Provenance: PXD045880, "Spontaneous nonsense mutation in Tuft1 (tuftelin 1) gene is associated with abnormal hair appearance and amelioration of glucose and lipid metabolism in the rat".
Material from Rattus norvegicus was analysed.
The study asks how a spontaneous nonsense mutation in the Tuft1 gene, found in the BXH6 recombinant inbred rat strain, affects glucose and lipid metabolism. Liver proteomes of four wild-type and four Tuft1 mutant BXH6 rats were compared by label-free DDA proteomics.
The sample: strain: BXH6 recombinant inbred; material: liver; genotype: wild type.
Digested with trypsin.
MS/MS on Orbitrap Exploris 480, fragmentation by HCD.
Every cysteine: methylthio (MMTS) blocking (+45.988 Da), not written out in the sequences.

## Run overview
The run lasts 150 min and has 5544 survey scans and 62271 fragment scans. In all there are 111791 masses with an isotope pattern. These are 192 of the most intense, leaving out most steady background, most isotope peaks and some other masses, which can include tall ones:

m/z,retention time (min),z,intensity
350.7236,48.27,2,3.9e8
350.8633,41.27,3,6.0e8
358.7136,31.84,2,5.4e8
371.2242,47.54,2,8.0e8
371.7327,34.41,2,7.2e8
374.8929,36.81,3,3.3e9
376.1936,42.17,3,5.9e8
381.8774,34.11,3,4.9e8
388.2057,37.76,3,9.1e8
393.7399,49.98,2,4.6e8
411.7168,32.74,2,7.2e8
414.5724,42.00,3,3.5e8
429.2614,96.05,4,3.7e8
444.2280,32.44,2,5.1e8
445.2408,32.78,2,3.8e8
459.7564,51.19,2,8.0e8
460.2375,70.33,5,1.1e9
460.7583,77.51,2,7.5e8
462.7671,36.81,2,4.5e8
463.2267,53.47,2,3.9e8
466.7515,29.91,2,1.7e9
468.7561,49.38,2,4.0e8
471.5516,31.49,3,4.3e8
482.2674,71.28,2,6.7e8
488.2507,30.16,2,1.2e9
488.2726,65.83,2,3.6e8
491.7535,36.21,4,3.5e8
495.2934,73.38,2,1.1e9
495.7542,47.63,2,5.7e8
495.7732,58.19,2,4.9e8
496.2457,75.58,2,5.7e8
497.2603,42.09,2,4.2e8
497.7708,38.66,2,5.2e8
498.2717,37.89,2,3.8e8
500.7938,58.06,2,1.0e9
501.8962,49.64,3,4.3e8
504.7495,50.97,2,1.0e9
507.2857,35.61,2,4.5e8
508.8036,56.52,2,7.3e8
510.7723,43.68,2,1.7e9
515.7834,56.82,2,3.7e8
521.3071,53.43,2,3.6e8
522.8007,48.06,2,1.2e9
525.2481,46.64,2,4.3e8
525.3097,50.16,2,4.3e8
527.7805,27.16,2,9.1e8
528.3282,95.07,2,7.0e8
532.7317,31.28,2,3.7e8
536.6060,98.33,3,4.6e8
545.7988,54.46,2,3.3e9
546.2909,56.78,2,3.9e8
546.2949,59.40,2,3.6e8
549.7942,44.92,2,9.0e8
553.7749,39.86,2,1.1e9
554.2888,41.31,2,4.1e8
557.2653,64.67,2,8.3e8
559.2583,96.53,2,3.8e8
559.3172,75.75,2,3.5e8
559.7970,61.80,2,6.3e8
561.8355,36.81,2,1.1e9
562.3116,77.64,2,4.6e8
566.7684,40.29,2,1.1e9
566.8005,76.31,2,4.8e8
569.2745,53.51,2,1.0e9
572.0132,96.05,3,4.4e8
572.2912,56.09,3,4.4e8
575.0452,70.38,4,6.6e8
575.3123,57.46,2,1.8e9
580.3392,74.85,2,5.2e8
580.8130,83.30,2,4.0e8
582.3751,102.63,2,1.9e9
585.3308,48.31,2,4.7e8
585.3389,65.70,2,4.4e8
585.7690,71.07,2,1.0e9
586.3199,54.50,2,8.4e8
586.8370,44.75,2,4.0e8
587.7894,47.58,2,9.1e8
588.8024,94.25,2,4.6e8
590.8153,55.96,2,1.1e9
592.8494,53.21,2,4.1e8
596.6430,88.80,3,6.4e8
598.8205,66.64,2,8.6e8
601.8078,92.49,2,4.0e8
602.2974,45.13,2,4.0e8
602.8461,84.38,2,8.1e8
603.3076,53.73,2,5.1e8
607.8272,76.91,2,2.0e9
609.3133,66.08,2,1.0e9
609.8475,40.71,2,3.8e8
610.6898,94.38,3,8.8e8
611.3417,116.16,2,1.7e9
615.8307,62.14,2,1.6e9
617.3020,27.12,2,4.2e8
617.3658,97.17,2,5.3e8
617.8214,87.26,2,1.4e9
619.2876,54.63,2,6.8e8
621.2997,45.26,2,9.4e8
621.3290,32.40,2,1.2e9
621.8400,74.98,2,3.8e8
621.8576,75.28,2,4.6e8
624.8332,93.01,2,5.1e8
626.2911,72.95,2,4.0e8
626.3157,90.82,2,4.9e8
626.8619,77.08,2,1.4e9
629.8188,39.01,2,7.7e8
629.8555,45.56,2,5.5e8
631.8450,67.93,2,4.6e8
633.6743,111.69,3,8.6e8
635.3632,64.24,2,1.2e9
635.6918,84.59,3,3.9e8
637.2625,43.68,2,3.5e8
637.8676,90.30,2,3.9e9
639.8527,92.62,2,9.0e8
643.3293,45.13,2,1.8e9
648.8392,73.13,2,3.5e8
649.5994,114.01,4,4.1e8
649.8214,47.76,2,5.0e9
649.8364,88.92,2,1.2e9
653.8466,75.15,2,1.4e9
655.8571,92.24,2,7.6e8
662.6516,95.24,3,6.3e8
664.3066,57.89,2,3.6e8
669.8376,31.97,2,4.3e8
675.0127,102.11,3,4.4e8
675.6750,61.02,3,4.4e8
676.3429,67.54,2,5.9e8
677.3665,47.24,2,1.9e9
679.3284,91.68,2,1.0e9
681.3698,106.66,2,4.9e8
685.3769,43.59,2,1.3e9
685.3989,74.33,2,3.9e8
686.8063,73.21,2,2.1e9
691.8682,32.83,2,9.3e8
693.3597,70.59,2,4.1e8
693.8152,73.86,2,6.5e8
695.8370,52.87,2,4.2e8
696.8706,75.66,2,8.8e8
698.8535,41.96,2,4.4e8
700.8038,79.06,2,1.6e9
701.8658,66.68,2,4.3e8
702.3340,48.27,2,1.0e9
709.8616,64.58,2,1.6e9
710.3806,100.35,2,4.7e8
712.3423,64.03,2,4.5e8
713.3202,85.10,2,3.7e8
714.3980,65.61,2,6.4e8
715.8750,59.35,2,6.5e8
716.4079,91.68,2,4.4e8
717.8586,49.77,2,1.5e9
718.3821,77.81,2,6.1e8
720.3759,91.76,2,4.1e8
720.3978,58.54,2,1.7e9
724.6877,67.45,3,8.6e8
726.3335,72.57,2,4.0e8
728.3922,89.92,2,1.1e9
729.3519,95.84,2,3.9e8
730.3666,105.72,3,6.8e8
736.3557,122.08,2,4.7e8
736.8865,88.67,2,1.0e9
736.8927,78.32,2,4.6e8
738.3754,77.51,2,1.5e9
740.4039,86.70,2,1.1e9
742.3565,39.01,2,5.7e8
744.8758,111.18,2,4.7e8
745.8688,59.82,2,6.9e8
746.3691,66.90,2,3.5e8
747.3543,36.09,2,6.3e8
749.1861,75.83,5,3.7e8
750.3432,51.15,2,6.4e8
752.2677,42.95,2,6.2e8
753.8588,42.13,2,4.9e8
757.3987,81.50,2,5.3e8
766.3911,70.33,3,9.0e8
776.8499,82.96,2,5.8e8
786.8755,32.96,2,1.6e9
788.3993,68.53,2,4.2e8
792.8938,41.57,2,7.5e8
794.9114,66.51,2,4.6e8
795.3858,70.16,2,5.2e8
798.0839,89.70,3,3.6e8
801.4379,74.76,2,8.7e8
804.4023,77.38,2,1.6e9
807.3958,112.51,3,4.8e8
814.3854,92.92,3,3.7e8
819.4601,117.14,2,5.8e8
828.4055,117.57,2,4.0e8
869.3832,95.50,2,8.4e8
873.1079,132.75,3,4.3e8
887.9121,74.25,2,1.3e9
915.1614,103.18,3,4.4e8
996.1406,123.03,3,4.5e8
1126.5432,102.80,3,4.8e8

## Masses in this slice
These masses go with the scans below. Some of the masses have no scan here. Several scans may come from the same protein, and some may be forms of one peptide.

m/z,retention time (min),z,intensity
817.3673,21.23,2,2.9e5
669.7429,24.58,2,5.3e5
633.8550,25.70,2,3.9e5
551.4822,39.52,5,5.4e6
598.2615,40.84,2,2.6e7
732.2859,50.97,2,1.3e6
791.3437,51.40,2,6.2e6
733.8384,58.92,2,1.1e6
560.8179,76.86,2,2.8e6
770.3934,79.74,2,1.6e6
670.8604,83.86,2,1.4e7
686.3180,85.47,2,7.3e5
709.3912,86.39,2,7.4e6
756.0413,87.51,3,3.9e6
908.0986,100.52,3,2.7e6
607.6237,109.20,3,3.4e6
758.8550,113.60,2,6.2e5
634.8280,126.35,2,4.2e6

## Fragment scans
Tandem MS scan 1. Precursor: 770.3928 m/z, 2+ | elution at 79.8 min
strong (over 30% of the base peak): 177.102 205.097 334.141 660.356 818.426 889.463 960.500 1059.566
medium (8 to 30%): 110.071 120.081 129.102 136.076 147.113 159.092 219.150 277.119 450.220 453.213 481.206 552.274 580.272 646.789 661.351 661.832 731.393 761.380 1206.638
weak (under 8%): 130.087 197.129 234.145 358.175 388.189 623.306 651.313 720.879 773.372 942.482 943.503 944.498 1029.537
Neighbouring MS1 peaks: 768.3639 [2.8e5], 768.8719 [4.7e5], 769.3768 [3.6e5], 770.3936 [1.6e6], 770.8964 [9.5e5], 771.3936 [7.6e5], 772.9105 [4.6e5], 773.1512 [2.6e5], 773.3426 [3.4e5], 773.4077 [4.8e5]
Peak annotations: 147.113 y(1), 234.145 y(2), 450.220 y(4), 660.356 y(6), 731.393 y(7), 818.426 y(8), 889.463 y(9), 960.500 y(10), 1059.566 y(11), 1206.638 y(12), 205.097 b(2), 334.141 b(3), 481.206 b(4), 580.272 b(5), 651.313 b(6), 129.102 y(1)-H2O, 130.087 y(1)-NH3, 942.482 y(10)-H2O, 177.102 a(2), 453.213 a(4), 761.380 precursor-H2O 2+, 277.119 int FE, 120.081 immonium F
Proposed peptides:
1. GFEFVAASAPISESK [99%]
Source protein: Protein SON (Son, F1MAQ7)

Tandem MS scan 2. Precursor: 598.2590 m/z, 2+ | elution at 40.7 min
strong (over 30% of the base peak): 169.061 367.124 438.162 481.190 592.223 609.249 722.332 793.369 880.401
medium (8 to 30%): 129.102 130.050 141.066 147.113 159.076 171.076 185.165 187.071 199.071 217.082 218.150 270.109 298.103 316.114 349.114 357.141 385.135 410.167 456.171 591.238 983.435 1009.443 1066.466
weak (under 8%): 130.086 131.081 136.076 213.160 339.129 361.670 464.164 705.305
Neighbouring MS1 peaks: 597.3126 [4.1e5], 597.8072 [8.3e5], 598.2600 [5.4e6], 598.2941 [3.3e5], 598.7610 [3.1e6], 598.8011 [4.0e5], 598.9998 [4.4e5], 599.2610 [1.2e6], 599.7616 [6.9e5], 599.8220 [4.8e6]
Peak annotations: 147.113 y(1), 218.150 y(2), 481.190 y(4), 609.249 y(5), 722.332 y(6), 361.670 y(6) 2+, 793.369 y(7), 880.401 y(8), 1009.443 y(9), 1066.466 y(10), 187.071 b(2), 316.114 b(3), 129.102 y(1)-H2O, 130.086 y(1)-NH3, 464.164 y(4)-NH3, 592.223 y(5)-NH3, 705.305 y(6)-NH3, 169.061 b(2)-H2O, 298.103 b(3)-H2O, 385.135 b(4)-H2O, 456.171 b(5)-H2O, 159.076 a(2), 199.071 int ES-H2O, 217.082 int ES
Proposed peptides:
1. EGESALQNCAK [99%]
Source protein: NADH dehydrogenase [ubiquinone] 1 beta subcomplex subunit 10 (Ndufb10, A6HCX0)

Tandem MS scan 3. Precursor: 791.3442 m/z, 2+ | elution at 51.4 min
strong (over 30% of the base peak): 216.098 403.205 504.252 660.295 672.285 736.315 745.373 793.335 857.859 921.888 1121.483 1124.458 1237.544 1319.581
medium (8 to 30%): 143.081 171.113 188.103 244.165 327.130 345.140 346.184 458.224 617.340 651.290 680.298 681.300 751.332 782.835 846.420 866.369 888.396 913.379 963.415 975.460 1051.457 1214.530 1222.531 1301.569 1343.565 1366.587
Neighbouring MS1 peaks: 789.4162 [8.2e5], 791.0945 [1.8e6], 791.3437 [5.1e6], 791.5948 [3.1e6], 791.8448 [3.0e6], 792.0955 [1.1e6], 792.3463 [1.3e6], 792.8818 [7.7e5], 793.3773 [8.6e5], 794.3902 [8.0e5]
Peak annotations: 244.165 y(2), 745.373 y(7), 846.420 y(8), 975.460 y(9), 1124.458 y(10), 1237.544 y(11), 1366.587 y(12), 216.098 b(2), 345.140 b(3), 458.224 b(4), 327.130 b(3)-H2O, 188.103 a(2), 782.835 precursor-NH3 2+
Proposed peptides:
1. NTELCETPTTSDPK [99%]
Source protein: UBX domain-containing protein 4 (Ubxn4, Q5HZY0)

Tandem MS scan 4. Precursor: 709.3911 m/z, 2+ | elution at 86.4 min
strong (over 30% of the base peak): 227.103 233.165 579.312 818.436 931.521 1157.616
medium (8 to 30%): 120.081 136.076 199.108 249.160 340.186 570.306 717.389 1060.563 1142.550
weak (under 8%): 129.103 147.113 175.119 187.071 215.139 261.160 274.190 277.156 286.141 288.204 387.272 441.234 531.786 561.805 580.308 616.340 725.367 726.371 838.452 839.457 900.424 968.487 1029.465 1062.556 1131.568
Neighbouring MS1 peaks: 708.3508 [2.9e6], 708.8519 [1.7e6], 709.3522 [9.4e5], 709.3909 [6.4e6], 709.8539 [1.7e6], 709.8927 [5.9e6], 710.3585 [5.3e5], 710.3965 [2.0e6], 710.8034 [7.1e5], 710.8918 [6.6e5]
Peak annotations: 175.119 y(1), 288.204 y(2), 387.272 y(3), 616.340 y(5), 717.389 y(6), 818.436 y(7), 931.521 y(8), 1060.563 y(9), 1157.616 y(10), 579.312 y(10) 2+, 261.160 b(2), 570.306 y(10)-H2O 2+, 233.165 a(2), 199.108 int PE-CO, 215.139 int IT, 227.103 int PE, 340.186 int IPE, 441.234 int PEIT, 120.081 immonium F
Proposed peptides:
1. FIPEITTNDVLR [99%]
Source protein: L-2-hydroxyglutarate dehydrogenase, mitochondrial (L2hgdh, D3ZVS2)

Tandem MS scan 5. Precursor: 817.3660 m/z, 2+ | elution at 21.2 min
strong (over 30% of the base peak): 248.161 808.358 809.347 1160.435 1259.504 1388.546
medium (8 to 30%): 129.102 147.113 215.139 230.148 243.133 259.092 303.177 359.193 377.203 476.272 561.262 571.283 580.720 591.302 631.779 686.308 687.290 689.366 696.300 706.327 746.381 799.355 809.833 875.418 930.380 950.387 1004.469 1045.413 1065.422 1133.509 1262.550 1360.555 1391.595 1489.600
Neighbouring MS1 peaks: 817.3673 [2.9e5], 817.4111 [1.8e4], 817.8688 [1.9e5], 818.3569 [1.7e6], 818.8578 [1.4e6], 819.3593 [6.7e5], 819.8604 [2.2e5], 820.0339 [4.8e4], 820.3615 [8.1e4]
Peak annotations: 303.177 y(2), 561.262 y(4), 689.366 y(5), 746.381 y(6), 875.418 y(7), 1004.469 y(8), 1133.509 y(9), 1262.550 y(10), 631.779 y(10) 2+, 1391.595 y(11), 696.300 y(11) 2+, 243.133 b(2), 687.290 y(11)-H2O 2+, 215.139 a(2), 808.358 precursor-H2O 2+
Proposed peptides:
1. ELEEEEEGKEEQR [99%]
Source protein: Phosducin-like protein 3 (Pdcl3, Q4KLJ8)

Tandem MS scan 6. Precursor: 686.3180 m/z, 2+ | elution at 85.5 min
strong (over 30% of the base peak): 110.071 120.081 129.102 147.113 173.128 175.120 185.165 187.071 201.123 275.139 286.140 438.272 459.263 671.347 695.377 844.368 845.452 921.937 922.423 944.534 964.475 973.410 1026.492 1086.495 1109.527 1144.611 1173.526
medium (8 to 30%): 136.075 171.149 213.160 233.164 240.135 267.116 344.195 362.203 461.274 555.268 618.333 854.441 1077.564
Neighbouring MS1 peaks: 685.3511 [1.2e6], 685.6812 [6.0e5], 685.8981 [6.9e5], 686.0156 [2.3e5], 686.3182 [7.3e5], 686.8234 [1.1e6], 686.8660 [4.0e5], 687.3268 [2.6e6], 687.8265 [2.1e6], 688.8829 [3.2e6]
Peak annotations: 147.113 y(1), 362.203 y(3), 461.274 y(4), 695.377 y(6), 844.368 y(7), 973.410 y(8), 1086.495 y(9), 187.071 b(2), 286.140 b(3), 129.102 y(1)-H2O, 344.195 y(3)-H2O, 120.081 immonium F
Proposed peptides:
1. EGVIECSFVQSK [99%]
Source protein: Malate dehydrogenase, mitochondrial (Mdh2, P04636)

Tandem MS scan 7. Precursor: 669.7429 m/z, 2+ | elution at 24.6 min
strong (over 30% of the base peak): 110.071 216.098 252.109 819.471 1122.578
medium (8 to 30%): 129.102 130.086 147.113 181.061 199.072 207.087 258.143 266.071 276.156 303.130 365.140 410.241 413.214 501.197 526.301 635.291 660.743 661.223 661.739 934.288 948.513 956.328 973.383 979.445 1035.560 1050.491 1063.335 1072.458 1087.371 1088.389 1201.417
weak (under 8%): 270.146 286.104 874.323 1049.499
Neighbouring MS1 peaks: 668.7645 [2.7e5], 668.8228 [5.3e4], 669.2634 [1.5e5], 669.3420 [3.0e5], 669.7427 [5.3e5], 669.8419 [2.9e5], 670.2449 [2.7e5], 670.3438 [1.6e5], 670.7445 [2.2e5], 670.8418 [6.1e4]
Peak annotations: 147.113 y(1), 276.156 y(2), 635.291 y(5), 956.328 y(8), 1087.371 y(9), 1201.417 y(10), 252.109 b(2), 934.288 b(8), 1063.335 b(9), 129.102 y(1)-H2O, 130.086 y(1)-NH3, 258.143 y(2)-H2O, 365.140 b(3)-H2O, 660.743 precursor-H2O 2+, 661.223 precursor-NH3 2+, 110.071 immonium H
Proposed peptides:
1. HNMCGDTEEEK [99%]
Source protein: Glutathione S-transferase Mu 5 (Gstm5, Q9Z1B2)

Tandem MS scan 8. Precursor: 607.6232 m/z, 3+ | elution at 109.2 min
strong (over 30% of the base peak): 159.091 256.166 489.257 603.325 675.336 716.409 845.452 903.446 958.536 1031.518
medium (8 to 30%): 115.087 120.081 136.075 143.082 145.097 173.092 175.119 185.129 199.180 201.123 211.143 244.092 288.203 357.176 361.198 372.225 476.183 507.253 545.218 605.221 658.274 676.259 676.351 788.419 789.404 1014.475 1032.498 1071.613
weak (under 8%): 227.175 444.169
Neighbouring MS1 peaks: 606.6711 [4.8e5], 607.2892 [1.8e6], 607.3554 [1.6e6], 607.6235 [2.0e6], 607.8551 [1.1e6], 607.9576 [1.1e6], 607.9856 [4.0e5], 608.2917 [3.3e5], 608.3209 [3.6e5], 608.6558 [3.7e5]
Peak annotations: 175.119 y(1), 361.198 y(2), 489.257 y(3), 675.336 y(4), 788.419 y(5), 903.446 y(6), 476.183 b(4), 605.221 b(5), 676.259 b(6), 1014.475 y(7)-NH3, 507.253 y(7)-H2O 2+, 185.129 int AI, 244.092 int DQ, 357.176 int IQD, 444.169 int DQEA, 159.091 immonium W
Proposed peptides:
1. MTDQEAIQDLWQWR isolated at M+1 [85%]
2. MTDQEAIEDLWQWR [5%]
The fragments do not clearly separate these candidates.
Source protein: Nucleophosmin (Npm1, P13084)

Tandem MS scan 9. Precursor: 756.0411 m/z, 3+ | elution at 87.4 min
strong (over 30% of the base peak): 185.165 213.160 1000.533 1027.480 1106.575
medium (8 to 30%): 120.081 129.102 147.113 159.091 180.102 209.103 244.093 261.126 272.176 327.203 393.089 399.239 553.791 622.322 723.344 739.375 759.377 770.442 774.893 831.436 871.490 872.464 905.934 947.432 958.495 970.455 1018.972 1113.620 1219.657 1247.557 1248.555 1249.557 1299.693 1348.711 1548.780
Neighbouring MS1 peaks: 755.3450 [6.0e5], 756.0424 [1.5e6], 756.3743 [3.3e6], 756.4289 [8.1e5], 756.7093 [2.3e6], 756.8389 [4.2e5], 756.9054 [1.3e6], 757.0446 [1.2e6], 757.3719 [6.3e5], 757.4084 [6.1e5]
Peak annotations: 147.113 y(1), 622.322 y(5), 759.377 y(6), 872.464 y(7), 1106.575 y(9), 553.791 y(9) 2+, 1219.657 y(10), 1348.711 y(11), 739.375 y(12) 2+, 1548.780 y(13), 774.893 y(13) 2+, 831.436 y(14) 2+, 905.934 y(15) 2+, 970.455 y(16) 2+, 1027.480 y(17) 2+, 213.160 b(2), 327.203 b(3), 129.102 y(1)-H2O, 1018.972 y(17)-NH3 2+, 185.165 a(2), 209.103 int HA, 244.093 int NE, 393.089 int NEC, 120.081 immonium F
Proposed peptides:
1. LVNECLAEELPHIHAFEQK [99%]
Source protein: BolA-like protein 2 (Bola2, D4A9P7)

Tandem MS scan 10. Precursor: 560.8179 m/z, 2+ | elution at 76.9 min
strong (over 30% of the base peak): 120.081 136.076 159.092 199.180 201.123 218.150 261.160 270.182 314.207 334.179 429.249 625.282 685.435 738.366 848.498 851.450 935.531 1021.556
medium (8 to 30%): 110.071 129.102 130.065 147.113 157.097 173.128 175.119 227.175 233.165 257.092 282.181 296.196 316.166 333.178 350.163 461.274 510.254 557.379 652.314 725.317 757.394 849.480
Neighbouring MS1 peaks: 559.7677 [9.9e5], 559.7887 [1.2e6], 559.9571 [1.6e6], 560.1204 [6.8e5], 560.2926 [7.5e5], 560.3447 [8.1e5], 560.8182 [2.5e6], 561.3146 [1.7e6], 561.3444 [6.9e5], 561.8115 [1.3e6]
Peak annotations: 147.113 y(1), 218.150 y(2), 510.254 y(4), 625.282 y(5), 738.366 y(6), 851.450 y(7), 1021.556 y(9), 157.097 b(2), 270.182 b(3), 201.123 y(2)-NH3, 129.102 a(2), 136.076 immonium Y
Proposed peptides:
1. VGLLLDYEAK [99%]
Source protein: SPRY domain-containing protein 4 (Spryd4, Q4FZT8)

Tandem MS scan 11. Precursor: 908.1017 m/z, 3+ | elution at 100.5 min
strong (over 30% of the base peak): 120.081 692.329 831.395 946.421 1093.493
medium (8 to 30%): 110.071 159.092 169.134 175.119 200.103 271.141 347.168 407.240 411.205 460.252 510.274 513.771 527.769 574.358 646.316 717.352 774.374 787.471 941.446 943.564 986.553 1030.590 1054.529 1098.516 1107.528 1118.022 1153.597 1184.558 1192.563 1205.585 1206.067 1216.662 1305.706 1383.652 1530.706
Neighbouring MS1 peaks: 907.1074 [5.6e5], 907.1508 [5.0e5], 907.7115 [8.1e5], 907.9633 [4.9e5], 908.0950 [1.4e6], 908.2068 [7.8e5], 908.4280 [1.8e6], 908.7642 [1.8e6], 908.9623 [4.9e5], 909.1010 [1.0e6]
Peak annotations: 175.119 y(1), 347.168 y(3), 460.252 y(4), 646.316 y(6), 717.352 y(7), 774.374 y(8), 831.395 y(9), 946.421 y(10), 1093.493 y(11), 1192.563 y(12), 200.103 b(2), 271.141 b(3), 941.446 b(9), 1054.529 b(10), 527.769 b(10) 2+, 1153.597 b(11), 1383.652 b(13), 692.329 b(13) 2+, 1530.706 b(14), 120.081 immonium F
Proposed peptides:
1. AQALDRDGNLVDDFVFDGGAGEIGDR [99%]
Source protein: L-2-hydroxyglutarate dehydrogenase, mitochondrial (L2hgdh, D3ZVS2)

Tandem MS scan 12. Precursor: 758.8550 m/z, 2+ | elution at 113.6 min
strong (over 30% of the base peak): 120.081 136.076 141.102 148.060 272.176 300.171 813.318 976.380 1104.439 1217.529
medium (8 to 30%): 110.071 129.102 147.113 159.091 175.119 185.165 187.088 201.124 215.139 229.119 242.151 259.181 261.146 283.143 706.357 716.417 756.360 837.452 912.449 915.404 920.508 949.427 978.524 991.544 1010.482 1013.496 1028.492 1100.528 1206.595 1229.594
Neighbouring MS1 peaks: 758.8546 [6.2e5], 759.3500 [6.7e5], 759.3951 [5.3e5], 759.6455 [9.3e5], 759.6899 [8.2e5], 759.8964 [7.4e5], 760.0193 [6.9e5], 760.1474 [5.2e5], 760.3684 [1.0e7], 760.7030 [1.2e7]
Peak annotations: 175.119 y(1), 813.318 y(6), 976.380 y(7), 1104.439 y(8), 1217.529 y(9), 300.171 b(2), 272.176 a(2), 242.151 int LQ, 120.081 immonium F, 136.076 immonium Y, 159.091 immonium W
Proposed peptides:
1. LWLQYPCFMNR [90%]
Source protein: 2'-5'-oligoadenylate synthase 1A (Oas1a, Q05961)

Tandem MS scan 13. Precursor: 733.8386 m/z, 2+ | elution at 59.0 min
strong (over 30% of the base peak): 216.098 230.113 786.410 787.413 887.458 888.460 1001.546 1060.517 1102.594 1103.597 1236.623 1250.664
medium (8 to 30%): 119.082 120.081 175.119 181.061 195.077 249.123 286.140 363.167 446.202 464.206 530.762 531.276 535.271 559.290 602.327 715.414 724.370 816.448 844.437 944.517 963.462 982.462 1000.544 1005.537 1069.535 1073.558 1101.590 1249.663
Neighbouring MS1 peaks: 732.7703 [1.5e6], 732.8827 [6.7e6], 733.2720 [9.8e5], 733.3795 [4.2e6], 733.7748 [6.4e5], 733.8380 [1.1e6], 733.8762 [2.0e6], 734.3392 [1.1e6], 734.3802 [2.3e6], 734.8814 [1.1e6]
Peak annotations: 175.119 y(1), 963.462 y(9), 1060.517 y(10), 530.762 y(10) 2+, 120.081 immonium F
Proposed peptides:
1. GDFSPFGNTQGPSR [60%]
2. another sequence or form [40%]
Source protein: RCG20240, isoform CRA_a (rCG_20240, A6JGQ3), if the peptide is right
Probably mixed in: SQFTITPGSEQIR, 2+, precursor 732.38. Ions: 216.098 b(2), 363.167 b(3), 786.410 y(7), 887.458 y(8), 1000.544 y(9), 1101.590 y(10)

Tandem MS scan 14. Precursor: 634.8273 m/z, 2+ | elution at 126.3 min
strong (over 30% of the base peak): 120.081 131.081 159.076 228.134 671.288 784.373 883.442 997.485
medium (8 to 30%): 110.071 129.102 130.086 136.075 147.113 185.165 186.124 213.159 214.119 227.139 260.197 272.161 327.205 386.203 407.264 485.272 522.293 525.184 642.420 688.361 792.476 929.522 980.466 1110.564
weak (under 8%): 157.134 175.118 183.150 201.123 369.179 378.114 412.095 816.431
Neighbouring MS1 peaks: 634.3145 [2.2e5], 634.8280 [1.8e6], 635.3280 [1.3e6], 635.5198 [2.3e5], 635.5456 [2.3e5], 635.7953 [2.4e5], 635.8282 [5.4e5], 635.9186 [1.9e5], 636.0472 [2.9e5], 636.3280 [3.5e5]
Peak annotations: 147.113 y(1), 260.197 y(2), 407.264 y(3), 522.293 y(4), 671.288 y(5), 784.373 y(6), 883.442 y(7), 997.485 y(8), 1110.564 y(9), 159.076 b(2), 272.161 b(3), 386.203 b(4), 485.272 b(5), 129.102 y(1)-H2O, 130.086 y(1)-NH3, 980.466 y(8)-NH3, 369.179 b(4)-NH3, 131.081 a(2), 185.165 int VL-CO, 186.124 int NV-CO, 213.159 int VL, 214.119 int NV, 228.134 int IN, 327.205 int INV, 378.114 int LCD, 525.184 int LCDF, 120.081 immonium F
Proposed peptides:
1. SAINVLCDFLK [99%]
Source protein: 2'-5'-oligoadenylate synthase 1A (Oas1a, Q05961)

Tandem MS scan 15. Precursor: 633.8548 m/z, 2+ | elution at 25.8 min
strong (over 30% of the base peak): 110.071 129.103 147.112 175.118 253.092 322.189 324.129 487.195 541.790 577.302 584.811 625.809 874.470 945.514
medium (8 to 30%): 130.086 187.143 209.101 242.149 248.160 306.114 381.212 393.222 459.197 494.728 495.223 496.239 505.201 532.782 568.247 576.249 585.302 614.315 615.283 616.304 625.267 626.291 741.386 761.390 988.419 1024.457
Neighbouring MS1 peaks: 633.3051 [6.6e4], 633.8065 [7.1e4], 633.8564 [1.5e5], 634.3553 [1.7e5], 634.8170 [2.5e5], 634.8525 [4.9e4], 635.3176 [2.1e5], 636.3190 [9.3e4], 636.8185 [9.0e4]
Peak annotations: 147.112 y(1), 248.160 y(2), 614.315 y(5), 761.390 y(6), 874.470 y(7), 945.514 y(8), 541.790 y(9) 2+, 577.302 y(10) 2+, 322.189 b(3), 393.222 b(4), 129.103 y(1)-H2O, 130.086 y(1)-NH3, 532.782 y(9)-H2O 2+, 209.101 int AH, 110.071 immonium H
Proposed peptides:
1. LAHALFHTQTK [99%]
Source protein: RCG20240, isoform CRA_a (rCG_20240, A6JGQ3)

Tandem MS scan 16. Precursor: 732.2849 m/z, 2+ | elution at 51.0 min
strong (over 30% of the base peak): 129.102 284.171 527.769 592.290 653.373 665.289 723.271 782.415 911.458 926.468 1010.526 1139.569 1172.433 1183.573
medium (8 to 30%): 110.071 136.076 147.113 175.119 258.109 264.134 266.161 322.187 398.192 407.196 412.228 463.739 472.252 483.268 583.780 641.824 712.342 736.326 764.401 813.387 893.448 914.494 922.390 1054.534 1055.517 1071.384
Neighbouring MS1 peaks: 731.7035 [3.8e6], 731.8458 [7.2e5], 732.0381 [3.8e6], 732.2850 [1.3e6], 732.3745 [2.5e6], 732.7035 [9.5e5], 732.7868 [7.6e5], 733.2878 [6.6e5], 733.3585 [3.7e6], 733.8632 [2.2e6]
Peak annotations: 175.119 y(1), 665.289 y(5), 736.326 y(6), 922.390 y(8), 1071.384 y(9), 1172.433 y(10), 264.134 a(2), 723.271 precursor-H2O 2+, 136.076 immonium Y
Proposed peptides:
1. QYTCGEAPDYDR [99%]
Source protein: Glutathione S-transferase Mu 5 (Gstm5, Q9Z1B2)

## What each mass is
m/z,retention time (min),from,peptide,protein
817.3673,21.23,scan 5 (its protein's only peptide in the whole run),ELEEEEEGKEEQR,Pdcl3 (rests on one peptide)
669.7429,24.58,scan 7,HNMCGDTEEEK,Gstm5
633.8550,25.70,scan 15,LAHALFHTQTK,"RCG20240, isoform CRA_a (A6JGQ3)"
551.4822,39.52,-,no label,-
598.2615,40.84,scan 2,EGESALQNCAK,Ndufb10
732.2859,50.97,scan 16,QYTCGEAPDYDR,Gstm5
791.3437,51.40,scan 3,NTELCETPTTSDPK,Ubxn4
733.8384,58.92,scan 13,GDFSPFGNTQGPSR (uncertain),"RCG20240, isoform CRA_a (A6JGQ3), if the peptide is right"
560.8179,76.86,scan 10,VGLLLDYEAK,Spryd4
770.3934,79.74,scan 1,GFEFVAASAPISESK,Son
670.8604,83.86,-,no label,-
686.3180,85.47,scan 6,EGVIECSFVQSK,Mdh2
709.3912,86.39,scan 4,FIPEITTNDVLR,L2hgdh
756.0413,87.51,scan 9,LVNECLAEELPHIHAFEQK,Bola2
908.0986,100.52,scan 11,AQALDRDGNLVDDFVFDGGAGEIGDR,L2hgdh
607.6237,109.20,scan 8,MTDQEAIQDLWQWR isolated at M+1,Npm1
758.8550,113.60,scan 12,LWLQYPCFMNR,Oas1a
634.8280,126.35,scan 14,SAINVLCDFLK,Oas1a

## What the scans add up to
- Scans 4 and 11: 2 peptides of L-2-hydroxyglutarate dehydrogenase, mitochondrial (L2hgdh, D3ZVS2). These scans cover residues 396-407 and 414-439 of its 471 residues.
- Scans 7 and 16: 2 peptides of Glutathione S-transferase Mu 5 (Gstm5, Q9Z1B2). These scans cover residues 36-47 and 88-98 of its 225 residues.
- Scans 12 and 14: 2 peptides of 2'-5'-oligoadenylate synthase 1A (Oas1a, Q05961). These scans cover residues 33-43 and 327-337 of its 358 residues.